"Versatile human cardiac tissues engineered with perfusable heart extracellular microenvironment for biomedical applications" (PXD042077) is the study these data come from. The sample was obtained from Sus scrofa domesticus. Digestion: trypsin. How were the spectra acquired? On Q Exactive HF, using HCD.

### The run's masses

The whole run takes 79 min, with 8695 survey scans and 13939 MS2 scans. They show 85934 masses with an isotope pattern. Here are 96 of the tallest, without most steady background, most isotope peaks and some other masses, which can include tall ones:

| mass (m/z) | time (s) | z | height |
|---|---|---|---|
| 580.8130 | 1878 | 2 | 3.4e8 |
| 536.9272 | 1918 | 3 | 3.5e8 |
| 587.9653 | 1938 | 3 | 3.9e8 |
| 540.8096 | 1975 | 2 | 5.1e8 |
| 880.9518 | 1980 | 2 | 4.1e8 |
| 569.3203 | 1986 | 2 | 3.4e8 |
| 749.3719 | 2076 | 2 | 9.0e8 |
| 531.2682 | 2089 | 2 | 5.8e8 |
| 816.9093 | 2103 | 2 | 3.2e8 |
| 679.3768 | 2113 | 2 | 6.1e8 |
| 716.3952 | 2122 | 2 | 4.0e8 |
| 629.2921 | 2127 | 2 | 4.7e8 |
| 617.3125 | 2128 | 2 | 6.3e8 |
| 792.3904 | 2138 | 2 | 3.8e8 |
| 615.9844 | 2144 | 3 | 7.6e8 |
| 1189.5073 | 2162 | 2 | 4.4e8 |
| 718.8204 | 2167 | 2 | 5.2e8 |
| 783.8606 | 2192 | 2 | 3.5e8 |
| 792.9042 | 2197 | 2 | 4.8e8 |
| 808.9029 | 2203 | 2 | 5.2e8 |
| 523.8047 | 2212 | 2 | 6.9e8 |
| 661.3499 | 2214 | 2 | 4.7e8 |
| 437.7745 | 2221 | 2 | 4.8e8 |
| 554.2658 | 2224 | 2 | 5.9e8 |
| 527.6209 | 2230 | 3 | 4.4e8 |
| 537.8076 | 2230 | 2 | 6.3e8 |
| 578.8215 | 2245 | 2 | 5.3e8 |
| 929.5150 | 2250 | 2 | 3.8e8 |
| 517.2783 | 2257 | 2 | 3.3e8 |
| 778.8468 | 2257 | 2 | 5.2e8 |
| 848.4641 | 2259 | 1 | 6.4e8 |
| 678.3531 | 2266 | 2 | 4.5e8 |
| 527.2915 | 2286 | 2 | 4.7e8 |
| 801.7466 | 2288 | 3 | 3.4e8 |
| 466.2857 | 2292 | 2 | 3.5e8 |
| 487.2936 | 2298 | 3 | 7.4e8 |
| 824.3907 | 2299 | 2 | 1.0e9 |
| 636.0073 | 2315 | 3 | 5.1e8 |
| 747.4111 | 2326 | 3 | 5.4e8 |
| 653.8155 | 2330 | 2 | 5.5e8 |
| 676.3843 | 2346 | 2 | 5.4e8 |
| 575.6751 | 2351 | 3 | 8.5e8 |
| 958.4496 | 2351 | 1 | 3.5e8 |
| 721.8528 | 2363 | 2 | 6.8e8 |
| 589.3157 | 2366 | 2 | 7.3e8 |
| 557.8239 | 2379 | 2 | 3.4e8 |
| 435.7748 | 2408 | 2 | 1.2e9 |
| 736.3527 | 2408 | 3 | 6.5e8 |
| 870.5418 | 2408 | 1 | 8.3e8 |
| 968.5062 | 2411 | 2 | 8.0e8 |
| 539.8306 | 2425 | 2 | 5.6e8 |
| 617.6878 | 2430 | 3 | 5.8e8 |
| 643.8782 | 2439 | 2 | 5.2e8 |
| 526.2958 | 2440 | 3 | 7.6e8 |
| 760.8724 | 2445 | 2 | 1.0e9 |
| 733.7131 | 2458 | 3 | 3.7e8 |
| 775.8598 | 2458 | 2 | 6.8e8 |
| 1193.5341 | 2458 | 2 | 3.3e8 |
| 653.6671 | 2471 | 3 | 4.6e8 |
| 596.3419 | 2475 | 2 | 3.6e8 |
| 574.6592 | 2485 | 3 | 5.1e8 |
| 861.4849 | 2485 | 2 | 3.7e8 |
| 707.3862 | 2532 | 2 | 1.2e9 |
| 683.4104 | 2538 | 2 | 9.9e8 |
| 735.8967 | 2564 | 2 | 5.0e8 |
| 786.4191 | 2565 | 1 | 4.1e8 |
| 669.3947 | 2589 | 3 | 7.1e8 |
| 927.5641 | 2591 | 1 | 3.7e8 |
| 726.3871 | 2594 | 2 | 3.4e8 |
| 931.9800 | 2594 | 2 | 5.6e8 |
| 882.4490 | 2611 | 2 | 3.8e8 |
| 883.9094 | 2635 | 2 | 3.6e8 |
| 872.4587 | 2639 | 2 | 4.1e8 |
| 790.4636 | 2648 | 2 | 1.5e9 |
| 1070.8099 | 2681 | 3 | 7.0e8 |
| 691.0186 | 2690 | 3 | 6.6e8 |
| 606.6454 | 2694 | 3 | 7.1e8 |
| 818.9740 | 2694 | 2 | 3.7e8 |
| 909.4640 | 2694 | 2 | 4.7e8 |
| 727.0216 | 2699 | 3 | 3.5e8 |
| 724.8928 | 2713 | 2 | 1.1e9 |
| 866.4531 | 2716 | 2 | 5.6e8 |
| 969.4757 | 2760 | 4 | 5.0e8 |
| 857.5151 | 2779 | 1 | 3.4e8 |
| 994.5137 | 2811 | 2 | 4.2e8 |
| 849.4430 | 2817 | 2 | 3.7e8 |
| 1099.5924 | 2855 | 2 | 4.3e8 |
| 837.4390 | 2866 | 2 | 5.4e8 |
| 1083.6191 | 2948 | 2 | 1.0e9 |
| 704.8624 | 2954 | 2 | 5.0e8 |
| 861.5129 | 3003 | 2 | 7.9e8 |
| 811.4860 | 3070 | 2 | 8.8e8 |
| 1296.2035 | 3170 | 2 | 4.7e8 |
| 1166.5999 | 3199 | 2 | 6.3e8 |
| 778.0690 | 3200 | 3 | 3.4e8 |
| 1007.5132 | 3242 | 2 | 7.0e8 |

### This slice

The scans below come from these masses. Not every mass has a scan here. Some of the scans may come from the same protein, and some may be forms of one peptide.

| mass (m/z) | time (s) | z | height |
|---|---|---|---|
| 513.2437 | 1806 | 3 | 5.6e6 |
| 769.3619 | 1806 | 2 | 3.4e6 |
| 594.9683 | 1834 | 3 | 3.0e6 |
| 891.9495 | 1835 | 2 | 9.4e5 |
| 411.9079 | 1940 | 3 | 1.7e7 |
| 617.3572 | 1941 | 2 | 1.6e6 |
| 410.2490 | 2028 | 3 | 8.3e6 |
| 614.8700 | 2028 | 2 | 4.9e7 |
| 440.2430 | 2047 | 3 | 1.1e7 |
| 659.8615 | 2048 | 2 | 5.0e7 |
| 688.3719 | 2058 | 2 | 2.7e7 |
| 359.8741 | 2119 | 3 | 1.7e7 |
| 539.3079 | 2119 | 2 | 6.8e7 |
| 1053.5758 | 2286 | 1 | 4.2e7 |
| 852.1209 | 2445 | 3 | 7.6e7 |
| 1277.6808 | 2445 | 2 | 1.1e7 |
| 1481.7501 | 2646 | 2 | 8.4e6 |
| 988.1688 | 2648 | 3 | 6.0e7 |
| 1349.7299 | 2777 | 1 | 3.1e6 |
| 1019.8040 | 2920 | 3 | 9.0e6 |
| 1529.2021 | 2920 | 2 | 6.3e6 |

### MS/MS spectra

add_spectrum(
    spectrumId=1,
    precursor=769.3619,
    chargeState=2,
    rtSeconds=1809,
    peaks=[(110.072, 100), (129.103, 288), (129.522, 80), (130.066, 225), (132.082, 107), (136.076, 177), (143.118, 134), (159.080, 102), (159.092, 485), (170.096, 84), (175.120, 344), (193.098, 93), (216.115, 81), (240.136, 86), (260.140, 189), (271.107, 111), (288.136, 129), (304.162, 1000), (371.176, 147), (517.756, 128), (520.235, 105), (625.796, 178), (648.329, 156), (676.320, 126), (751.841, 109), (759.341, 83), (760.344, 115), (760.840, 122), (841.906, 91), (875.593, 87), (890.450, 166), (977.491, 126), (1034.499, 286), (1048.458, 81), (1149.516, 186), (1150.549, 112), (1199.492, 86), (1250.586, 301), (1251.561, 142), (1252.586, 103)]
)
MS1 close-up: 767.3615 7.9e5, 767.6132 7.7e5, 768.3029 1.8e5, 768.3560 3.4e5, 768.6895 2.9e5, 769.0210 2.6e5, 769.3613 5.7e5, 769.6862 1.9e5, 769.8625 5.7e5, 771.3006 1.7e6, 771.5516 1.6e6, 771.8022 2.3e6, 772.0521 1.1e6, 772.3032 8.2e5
Best match: WTTDGSEIKTDER 99%
Source protein: Titin (A0A8D0P1X1)
Fragment matches: 304.16 y2, 159.09 W immonium, 175.12 y1, 1250.59 y11, 1034.50 y9, 260.14 a2, 1149.52 y10, 625.80 y11++, 890.45 y7, 648.33 y5, 371.18 b3-H2O, 288.14 b2, 517.76 y9++, 977.49 y8, 676.32 y12++, 760.84 p-NH3++, 760.34 p-H2O++, 520.24 y4

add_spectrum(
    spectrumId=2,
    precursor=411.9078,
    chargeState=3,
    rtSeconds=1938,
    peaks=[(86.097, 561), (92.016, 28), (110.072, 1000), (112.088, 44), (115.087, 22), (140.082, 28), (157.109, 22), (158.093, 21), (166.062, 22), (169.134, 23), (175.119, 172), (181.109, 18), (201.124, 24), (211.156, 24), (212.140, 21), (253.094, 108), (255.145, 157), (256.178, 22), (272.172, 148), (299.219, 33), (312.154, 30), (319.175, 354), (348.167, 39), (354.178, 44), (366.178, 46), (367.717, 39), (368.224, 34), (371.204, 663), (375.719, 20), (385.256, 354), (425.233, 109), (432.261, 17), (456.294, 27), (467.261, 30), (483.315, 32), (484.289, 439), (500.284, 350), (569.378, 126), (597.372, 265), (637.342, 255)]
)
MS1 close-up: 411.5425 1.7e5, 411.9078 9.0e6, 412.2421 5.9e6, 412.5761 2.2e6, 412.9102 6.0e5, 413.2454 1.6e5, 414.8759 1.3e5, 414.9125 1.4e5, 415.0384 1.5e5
Best match: RVDIIHDLPR 99%
Source protein: Titin (A0A8D0P1X1)
Fragment matches: 110.07 H immonium, 371.20 b3, 86.10 L/I immonium, 484.29 b4, 319.18 y5++, 385.26 y3, 500.28 y4, 597.37 b5, 637.34 y5, 175.12 y1, 255.15 y2-NH3, 272.17 y2, 569.38 a5, 425.23 b7++, 253.09 HD internal, 366.18 IHD internal, 354.18 b3-NH3, 112.09 R-NH3 immonium, 367.72 b6++, 467.26 b4-NH3, 456.29 a4, 256.18 b2, 157.11 y1-H2O, 158.09 y1-NH3, 375.72 y6++, 432.26 y7++

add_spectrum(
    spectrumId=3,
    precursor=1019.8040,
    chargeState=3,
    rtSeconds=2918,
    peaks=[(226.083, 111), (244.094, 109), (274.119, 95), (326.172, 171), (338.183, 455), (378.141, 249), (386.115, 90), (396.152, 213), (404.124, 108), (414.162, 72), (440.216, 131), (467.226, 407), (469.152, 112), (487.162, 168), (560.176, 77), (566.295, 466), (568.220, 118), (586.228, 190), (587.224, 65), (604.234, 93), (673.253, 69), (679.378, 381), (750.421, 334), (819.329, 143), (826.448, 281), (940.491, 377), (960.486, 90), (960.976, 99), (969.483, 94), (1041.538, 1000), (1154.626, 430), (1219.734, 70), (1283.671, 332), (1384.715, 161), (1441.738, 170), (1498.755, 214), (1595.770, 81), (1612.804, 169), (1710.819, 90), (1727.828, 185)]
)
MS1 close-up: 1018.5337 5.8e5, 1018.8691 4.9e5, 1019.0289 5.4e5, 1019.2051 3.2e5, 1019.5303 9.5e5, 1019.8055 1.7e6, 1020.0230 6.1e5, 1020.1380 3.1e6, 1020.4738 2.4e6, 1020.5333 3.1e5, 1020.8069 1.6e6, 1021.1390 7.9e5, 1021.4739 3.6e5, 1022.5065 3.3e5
Best match: ENC(+57.02)TVSWENPLDNGGTEITNFIVEYR 99%
Source protein: Titin (A0A8D0P1X1)
Fragment matches: 1041.54 y8, 566.30 y4, 338.18 y2, 1154.63 y9, 467.23 y3, 679.38 y5, 940.49 y7, 1283.67 y10, 826.45 y6, 1498.76 y13, 586.23 b5-H2O, 1727.83 y15, 326.17 PLD internal, 1441.74 y12, 1612.80 y14, 487.16 b4-H2O, 1384.72 y11, 440.22 NPLD internal, 226.08 b2-H2O, 244.09 b2, 404.12 b3, 960.98 y17-NH3++, 274.12 SW internal, 969.48 y17++, 960.49 y17-H2O++, 386.12 b3-H2O, 1595.77 y14-NH3

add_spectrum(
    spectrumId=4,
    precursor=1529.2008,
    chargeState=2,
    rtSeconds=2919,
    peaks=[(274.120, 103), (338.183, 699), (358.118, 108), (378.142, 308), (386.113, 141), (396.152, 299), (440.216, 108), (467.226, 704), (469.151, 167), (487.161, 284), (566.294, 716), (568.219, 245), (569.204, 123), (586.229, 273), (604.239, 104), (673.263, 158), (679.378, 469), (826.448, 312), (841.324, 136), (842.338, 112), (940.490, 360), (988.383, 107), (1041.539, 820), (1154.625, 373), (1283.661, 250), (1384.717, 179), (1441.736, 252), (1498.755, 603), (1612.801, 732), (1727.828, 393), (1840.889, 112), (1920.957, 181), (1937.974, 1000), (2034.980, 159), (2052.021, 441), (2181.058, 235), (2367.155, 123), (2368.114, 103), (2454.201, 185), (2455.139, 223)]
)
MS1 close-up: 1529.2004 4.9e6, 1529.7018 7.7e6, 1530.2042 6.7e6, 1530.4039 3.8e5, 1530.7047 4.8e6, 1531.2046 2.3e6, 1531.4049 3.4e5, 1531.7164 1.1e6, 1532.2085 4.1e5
Same neutral mass as scan 3, at another charge and at about the same time. Shared peaks include that scan's y8, y9, y10, y11, y12, y13, y14 and y15.
Best match: ENC(+57.02)TVSWENPLDNGGTEITNFIVEYR 99%
Source protein: Titin (A0A8D0P1X1)
Fragment matches: 1937.97 y17, 1041.54 y8, 1612.80 y14, 566.29 y4, 467.23 y3, 338.18 y2, 1498.76 y13, 679.38 y5, 2052.02 y18, 1727.83 y15, 1154.63 y9, 940.49 y7, 826.45 y6, 487.16 b4-H2O, 586.23 b5-H2O, 1441.74 y12, 1283.66 y10, 2181.06 y19, 1920.96 y17-NH3, 1384.72 y11, 2034.98 y18-NH3, 673.26 b6-H2O, 386.11 b3-H2O, 440.22 NPLD internal, 988.38 b8-H2O, 604.24 b5, 274.12 SW internal

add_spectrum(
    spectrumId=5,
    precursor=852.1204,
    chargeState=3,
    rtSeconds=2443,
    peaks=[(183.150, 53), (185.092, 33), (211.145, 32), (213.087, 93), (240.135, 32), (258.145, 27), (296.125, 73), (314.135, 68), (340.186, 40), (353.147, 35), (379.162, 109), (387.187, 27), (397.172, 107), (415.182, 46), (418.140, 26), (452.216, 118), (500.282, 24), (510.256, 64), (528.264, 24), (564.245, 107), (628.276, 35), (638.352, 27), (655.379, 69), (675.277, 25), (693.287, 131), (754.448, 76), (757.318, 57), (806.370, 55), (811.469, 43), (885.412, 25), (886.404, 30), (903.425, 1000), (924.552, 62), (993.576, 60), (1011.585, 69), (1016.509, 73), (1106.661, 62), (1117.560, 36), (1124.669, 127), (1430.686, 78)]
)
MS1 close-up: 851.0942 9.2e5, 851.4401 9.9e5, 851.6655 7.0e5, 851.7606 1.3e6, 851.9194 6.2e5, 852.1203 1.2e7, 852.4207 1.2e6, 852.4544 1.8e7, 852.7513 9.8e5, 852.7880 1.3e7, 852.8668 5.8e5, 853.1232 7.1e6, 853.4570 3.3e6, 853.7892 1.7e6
Best match: VKAENIVGLSLPDTTIPIEC(+57.02)QEK 99%
Source protein: Titin (A0A8D0P1X1)
Fragment matches: 903.43 y7, 693.29 y5, 1124.67 b11, 452.22 y7++, 564.25 y4, 213.09 PD internal, 1430.69 y12, 754.45 b7, 1016.51 y8, 296.13 PDT-H2O internal, 1011.59 b10, 655.38 b6, 314.14 PDT internal, 1106.66 b11-H2O, 924.55 b9, 993.58 b10-H2O, 757.32 PIEC(+57.02)QE internal, 806.37 y6, 415.18 PDTT internal, 811.47 b8, 340.19 PIE internal, 1117.56 y9, 628.28 PIEC(+57.02)Q internal, 185.09 PD-CO internal, 211.15 b2-NH3, 886.40 y7-NH3, 258.15 y2-H2O, 387.19 y3-NH3, 638.35 b6-NH3, 418.14 EC(+57.02)Q internal, 885.41 y7-H2O, 675.28 y5-H2O, 528.26 PDTTI internal

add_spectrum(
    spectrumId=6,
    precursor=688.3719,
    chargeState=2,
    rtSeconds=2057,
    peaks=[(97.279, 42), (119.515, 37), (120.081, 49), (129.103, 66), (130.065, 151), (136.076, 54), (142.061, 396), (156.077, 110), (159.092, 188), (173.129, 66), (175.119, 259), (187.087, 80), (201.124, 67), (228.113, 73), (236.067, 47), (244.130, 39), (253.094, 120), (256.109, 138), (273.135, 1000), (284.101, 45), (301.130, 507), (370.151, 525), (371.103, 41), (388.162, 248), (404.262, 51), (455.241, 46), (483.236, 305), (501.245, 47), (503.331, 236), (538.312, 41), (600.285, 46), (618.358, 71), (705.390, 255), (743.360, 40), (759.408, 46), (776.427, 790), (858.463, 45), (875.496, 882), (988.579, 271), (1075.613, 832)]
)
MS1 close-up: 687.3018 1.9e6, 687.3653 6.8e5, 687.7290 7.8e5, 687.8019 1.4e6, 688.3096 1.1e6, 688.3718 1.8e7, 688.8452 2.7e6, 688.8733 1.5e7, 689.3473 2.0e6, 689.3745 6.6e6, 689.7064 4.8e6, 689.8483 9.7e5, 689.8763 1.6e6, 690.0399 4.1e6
Best match: (+57.02)-GWSIVASDVTKR 65%
Source protein: Titin (A0A8D0P1X1), if the peptide is right
Fragment matches: 273.14 a2, 875.50 y8, 1075.61 y10, 776.43 y7, 370.15 b3-H2O, 301.13 b2, 483.24 b4-H2O, 988.58 y9, 175.12 y1, 705.39 y6, 388.16 b3, 503.33 y4, 159.09 W immonium, 618.36 y5, 201.12 SI internal, 173.13 SI-CO internal, 404.26 y3, 501.25 b4, 759.41 y7-NH3, 858.46 y8-NH3, 538.31 y10++

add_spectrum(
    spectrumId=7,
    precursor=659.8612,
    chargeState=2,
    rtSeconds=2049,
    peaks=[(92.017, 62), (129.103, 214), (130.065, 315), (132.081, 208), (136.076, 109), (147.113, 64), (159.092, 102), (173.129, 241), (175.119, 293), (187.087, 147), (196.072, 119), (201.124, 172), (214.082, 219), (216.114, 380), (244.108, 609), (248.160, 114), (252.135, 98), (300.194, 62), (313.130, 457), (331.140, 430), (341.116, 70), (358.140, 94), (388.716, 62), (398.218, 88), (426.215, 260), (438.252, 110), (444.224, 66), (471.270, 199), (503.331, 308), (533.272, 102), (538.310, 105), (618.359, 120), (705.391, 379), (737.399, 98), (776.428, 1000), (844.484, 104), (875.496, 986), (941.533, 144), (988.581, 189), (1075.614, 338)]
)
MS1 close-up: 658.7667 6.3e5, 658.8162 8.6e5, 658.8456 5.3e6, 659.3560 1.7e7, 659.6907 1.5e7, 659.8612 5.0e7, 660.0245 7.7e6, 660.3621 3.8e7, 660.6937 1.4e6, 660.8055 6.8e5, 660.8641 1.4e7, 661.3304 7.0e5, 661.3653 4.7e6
Best match: GWSIVASDVTKR 99%
Source protein: Titin (A0A8D0P1X1)
Fragment matches: 776.43 y7, 875.50 y8, 244.11 b2, 313.13 b3-H2O, 331.14 b3, 216.11 a2, 705.39 y6, 1075.61 y10, 503.33 y4, 175.12 y1, 426.22 b4-H2O, 173.13 SI-CO internal, 988.58 y9, 201.12 SI internal, 618.36 y5, 438.25 y8++, 538.31 y10++, 159.09 W immonium, 444.22 b4, 388.72 y7++, 300.19 SIV internal

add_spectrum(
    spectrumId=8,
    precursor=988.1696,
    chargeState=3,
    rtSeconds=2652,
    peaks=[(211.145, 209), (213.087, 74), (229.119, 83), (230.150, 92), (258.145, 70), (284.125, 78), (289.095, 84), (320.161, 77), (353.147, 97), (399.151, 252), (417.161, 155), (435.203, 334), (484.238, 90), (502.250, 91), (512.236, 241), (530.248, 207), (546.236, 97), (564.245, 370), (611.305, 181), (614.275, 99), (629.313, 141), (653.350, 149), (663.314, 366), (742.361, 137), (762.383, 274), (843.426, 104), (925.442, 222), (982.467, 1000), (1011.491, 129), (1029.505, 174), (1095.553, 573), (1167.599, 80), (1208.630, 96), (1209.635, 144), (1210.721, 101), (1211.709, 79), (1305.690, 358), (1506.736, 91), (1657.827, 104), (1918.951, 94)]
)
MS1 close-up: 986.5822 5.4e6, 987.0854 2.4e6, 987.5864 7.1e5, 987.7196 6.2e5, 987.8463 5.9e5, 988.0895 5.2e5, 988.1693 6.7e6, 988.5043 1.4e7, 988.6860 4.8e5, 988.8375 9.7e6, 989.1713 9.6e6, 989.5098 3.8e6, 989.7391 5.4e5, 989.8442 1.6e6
Best match: ETADLVWTKPLSDGGSPILGYVVEC(+57.02)QK 99%
Source protein: Titin (A0A8D0P1X1)
Fragment matches: 982.47 y8, 1095.55 y9, 564.25 y4, 663.31 y5, 1305.69 y11, 435.20 y3, 762.38 y6, 399.15 b4-H2O, 512.24 b5-H2O, 925.44 y7, 211.15 PL internal, 530.25 b5, 611.31 b6-H2O, 417.16 b4, 653.35 y11++, 629.31 b6, 1657.83 b16, 546.24 y4-H2O, 1208.63 y10, 1918.95 y18, 230.15 TK internal, 1506.74 y14, 502.25 a5, 289.10 C(+57.02)Q internal, 229.12 DL internal, 1167.60 y21++, 284.13 b3-H2O, 320.16 GYV internal, 213.09 b2-H2O, 258.15 y2-NH3

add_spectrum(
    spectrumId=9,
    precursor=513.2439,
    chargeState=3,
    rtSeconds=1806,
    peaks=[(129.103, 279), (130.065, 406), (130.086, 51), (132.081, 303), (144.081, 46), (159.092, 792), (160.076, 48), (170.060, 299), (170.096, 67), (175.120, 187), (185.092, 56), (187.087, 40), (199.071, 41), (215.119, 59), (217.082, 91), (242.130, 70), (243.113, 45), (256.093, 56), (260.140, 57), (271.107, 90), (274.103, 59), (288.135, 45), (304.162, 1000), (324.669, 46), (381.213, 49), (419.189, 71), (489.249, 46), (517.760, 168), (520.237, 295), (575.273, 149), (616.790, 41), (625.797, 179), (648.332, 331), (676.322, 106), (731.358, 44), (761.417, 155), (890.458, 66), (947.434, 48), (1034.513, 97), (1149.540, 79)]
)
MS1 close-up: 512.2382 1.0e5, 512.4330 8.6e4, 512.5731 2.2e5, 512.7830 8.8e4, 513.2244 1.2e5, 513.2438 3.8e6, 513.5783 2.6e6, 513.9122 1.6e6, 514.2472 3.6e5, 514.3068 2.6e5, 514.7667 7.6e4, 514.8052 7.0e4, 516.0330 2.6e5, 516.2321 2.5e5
Same neutral mass as scan 1, at another charge and at about the same time. Recurring here: that scan's y4, y5, y7, y9, y9++, y10, y11++ and y12++.
Best match: WTTDGSEIKTDER 99%
Source protein: Titin (A0A8D0P1X1)
Fragment matches: 304.16 y2, 159.09 W immonium, 648.33 y5, 520.24 y4, 175.12 y1, 625.80 y11++, 517.76 y9++, 761.42 y6, 575.27 y10++, 676.32 y12++, 1034.51 y9, 217.08 TD internal, 1149.54 y10, 419.19 y3, 890.46 y7, 274.10 TDG internal, 260.14 a2, 256.09 TDG-H2O internal, 381.21 y6++, 324.67 y5++, 489.25 y8++, 288.14 b2, 199.07 TD-H2O internal, 616.79 y11-H2O++

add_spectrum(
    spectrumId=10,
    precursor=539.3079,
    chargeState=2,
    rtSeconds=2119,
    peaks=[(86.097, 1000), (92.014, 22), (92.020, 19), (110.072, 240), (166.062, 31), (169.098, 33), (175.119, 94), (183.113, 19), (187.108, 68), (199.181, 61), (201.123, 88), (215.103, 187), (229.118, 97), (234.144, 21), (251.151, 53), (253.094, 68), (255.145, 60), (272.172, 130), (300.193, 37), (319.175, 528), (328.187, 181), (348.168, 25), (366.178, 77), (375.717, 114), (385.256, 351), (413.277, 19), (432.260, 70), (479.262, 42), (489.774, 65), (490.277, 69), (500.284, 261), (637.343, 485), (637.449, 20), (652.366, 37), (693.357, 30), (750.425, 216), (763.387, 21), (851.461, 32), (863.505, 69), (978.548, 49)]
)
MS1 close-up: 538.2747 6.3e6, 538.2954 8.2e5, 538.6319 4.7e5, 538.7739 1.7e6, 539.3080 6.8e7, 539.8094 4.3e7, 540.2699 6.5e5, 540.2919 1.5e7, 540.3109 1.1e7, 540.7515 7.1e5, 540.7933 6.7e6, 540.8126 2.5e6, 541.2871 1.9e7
Relative to scan 2, this peptide measures about 156.10 Da lighter. Recurring here: that scan's y1, y2, y3, y4, y5, y5++, y6++ and y7++. Shifted by that mass: that scan's b3 to 215.10 (b2 here), b4 to 328.19 (b3 here).
Best match: VDIIHDLPR 99%
Source protein: Titin (A0A8D0P1X1)
Fragment matches: 86.10 L/I immonium, 319.18 y5++, 637.34 y5, 385.26 y3, 500.28 y4, 110.07 H immonium, 750.43 y6, 215.10 b2, 328.19 b3, 272.17 y2, 375.72 y6++, 229.12 DI internal, 175.12 y1, 201.12 DI-CO internal, 366.18 IHD internal, 432.26 y7++, 863.51 y7, 490.28 y8++ iso1, 253.09 HD internal, 187.11 a2, 489.77 y8++, 255.15 y2-NH3, 251.15 IH internal, 479.26 DIIH internal, 300.19 a3, 693.36 b6

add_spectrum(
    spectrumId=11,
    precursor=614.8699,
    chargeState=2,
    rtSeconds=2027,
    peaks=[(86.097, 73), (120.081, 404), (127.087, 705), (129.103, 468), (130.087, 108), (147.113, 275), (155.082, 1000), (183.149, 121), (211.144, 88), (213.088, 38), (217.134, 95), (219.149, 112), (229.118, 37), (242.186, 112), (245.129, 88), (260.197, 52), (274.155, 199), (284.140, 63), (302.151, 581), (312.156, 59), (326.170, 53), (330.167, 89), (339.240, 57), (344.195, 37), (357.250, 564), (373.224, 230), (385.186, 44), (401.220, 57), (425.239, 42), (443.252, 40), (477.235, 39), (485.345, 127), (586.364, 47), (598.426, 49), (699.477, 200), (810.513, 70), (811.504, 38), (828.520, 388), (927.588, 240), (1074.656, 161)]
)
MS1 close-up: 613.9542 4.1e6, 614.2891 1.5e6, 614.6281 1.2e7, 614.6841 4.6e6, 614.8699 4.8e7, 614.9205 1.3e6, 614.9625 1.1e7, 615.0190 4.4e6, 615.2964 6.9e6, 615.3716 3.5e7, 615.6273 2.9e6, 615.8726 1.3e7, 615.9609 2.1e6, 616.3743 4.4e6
Best match: GPFVETLKPIK 99%
Source protein: Titin (A0A8D0P1X1)
Fragment matches: 155.08 b2, 127.09 a2, 302.15 b3, 357.25 y3, 129.10 y1-H2O, 120.08 F immonium, 828.52 y7, 147.11 y1, 927.59 y8, 373.22 a4, 699.48 y6, 274.16 a3, 1074.66 y9, 485.35 y4, 183.15 PI-CO internal, 242.19 y2-H2O, 130.09 y1-NH3, 217.13 PF-CO internal, 330.17 VET internal, 211.14 PI internal, 245.13 PF internal, 86.10 L/I immonium, 810.51 y7-H2O, 284.14 b3-H2O, 312.16 VET-H2O internal, 401.22 b4, 339.24 y3-H2O, 260.20 y2, 598.43 y5, 586.36 y10++, 443.25 VETL internal, 477.24 FVET internal, 229.12 VE internal, 344.20 PFV internal

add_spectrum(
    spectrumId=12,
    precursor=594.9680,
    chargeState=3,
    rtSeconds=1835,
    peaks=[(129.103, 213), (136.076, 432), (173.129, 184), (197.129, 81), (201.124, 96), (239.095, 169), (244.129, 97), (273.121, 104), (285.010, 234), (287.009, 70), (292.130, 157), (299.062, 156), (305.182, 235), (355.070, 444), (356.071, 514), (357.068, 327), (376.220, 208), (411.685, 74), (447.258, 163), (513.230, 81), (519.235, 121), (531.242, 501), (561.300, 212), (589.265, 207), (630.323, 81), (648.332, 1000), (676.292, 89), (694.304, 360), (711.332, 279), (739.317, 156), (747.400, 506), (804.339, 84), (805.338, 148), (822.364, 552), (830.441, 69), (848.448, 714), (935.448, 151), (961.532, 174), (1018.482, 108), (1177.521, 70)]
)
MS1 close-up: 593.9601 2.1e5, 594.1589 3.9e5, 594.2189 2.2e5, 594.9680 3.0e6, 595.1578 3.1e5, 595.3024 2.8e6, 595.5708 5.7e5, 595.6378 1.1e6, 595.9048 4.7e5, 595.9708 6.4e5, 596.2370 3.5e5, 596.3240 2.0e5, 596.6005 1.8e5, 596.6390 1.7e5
Best match: KDTGEYQITVSNAAGTK 99%
Source protein: Titin (A0A8D0P1X1)
Fragment matches: 648.33 y7, 848.45 y9, 822.36 b7, 747.40 y8, 531.24 b5, 136.08 Y immonium, 694.30 b6, 305.18 y3, 129.10 y1-H2O, 561.30 y6, 376.22 y4, 173.13 TV-CO internal, 961.53 y10, 447.26 y5, 292.13 YQ internal, 935.45 b8, 805.34 b7-NH3, 1018.48 b9-H2O, 273.12 SNA internal, 244.13 b2, 201.12 TV internal, 676.29 b6-H2O, 513.23 b5-H2O, 630.32 y7-H2O, 411.69 b7++, 830.44 y9-H2O

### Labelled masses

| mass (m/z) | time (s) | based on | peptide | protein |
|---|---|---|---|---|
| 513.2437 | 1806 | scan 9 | WTTDGSEIKTDER | Titin (A0A8D0P1X1) |
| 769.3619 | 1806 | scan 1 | WTTDGSEIKTDER | Titin (A0A8D0P1X1) |
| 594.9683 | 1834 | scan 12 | KDTGEYQITVSNAAGTK | Titin (A0A8D0P1X1) |
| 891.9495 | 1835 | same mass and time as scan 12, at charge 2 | KDTGEYQITVSNAAGTK | Titin (A0A8D0P1X1) |
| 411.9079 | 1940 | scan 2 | RVDIIHDLPR | Titin (A0A8D0P1X1) |
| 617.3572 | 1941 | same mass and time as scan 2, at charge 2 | RVDIIHDLPR | Titin (A0A8D0P1X1) |
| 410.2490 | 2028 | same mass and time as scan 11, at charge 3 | GPFVETLKPIK | Titin (A0A8D0P1X1) |
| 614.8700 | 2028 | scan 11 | GPFVETLKPIK | Titin (A0A8D0P1X1) |
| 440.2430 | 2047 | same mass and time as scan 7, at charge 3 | GWSIVASDVTKR | Titin (A0A8D0P1X1) |
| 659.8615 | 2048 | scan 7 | GWSIVASDVTKR | Titin (A0A8D0P1X1) |
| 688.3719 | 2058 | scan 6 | (+57.02)-GWSIVASDVTKR (uncertain) | Titin (A0A8D0P1X1), if the peptide is right |
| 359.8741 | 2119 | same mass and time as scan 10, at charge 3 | VDIIHDLPR | Titin (A0A8D0P1X1) |
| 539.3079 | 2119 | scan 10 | VDIIHDLPR | Titin (A0A8D0P1X1) |
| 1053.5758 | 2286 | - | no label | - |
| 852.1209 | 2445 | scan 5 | VKAENIVGLSLPDTTIPIEC(+57.02)QEK | Titin (A0A8D0P1X1) |
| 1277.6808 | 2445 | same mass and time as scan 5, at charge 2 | VKAENIVGLSLPDTTIPIEC(+57.02)QEK | Titin (A0A8D0P1X1) |
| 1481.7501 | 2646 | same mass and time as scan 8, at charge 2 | ETADLVWTKPLSDGGSPILGYVVEC(+57.02)QK | Titin (A0A8D0P1X1) |
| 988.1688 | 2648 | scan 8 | ETADLVWTKPLSDGGSPILGYVVEC(+57.02)QK | Titin (A0A8D0P1X1) |
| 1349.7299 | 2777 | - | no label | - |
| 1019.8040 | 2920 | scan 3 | ENC(+57.02)TVSWENPLDNGGTEITNFIVEYR | Titin (A0A8D0P1X1) |
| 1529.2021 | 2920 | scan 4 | ENC(+57.02)TVSWENPLDNGGTEITNFIVEYR | Titin (A0A8D0P1X1) |

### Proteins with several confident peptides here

- Scans 1, 2, 3, 4, 5, 7, 8, 9, 10, 11 and 12: 9 peptides of Titin (A0A8D0P1X1). These scans cover residues 11000-11010, 11090-11112, 11152-11164, 11184-11200, 11426-11452, 11562-11571, 11624-11649 and 11655-11666 of its 27034 residues. Scan 6 may belong here too.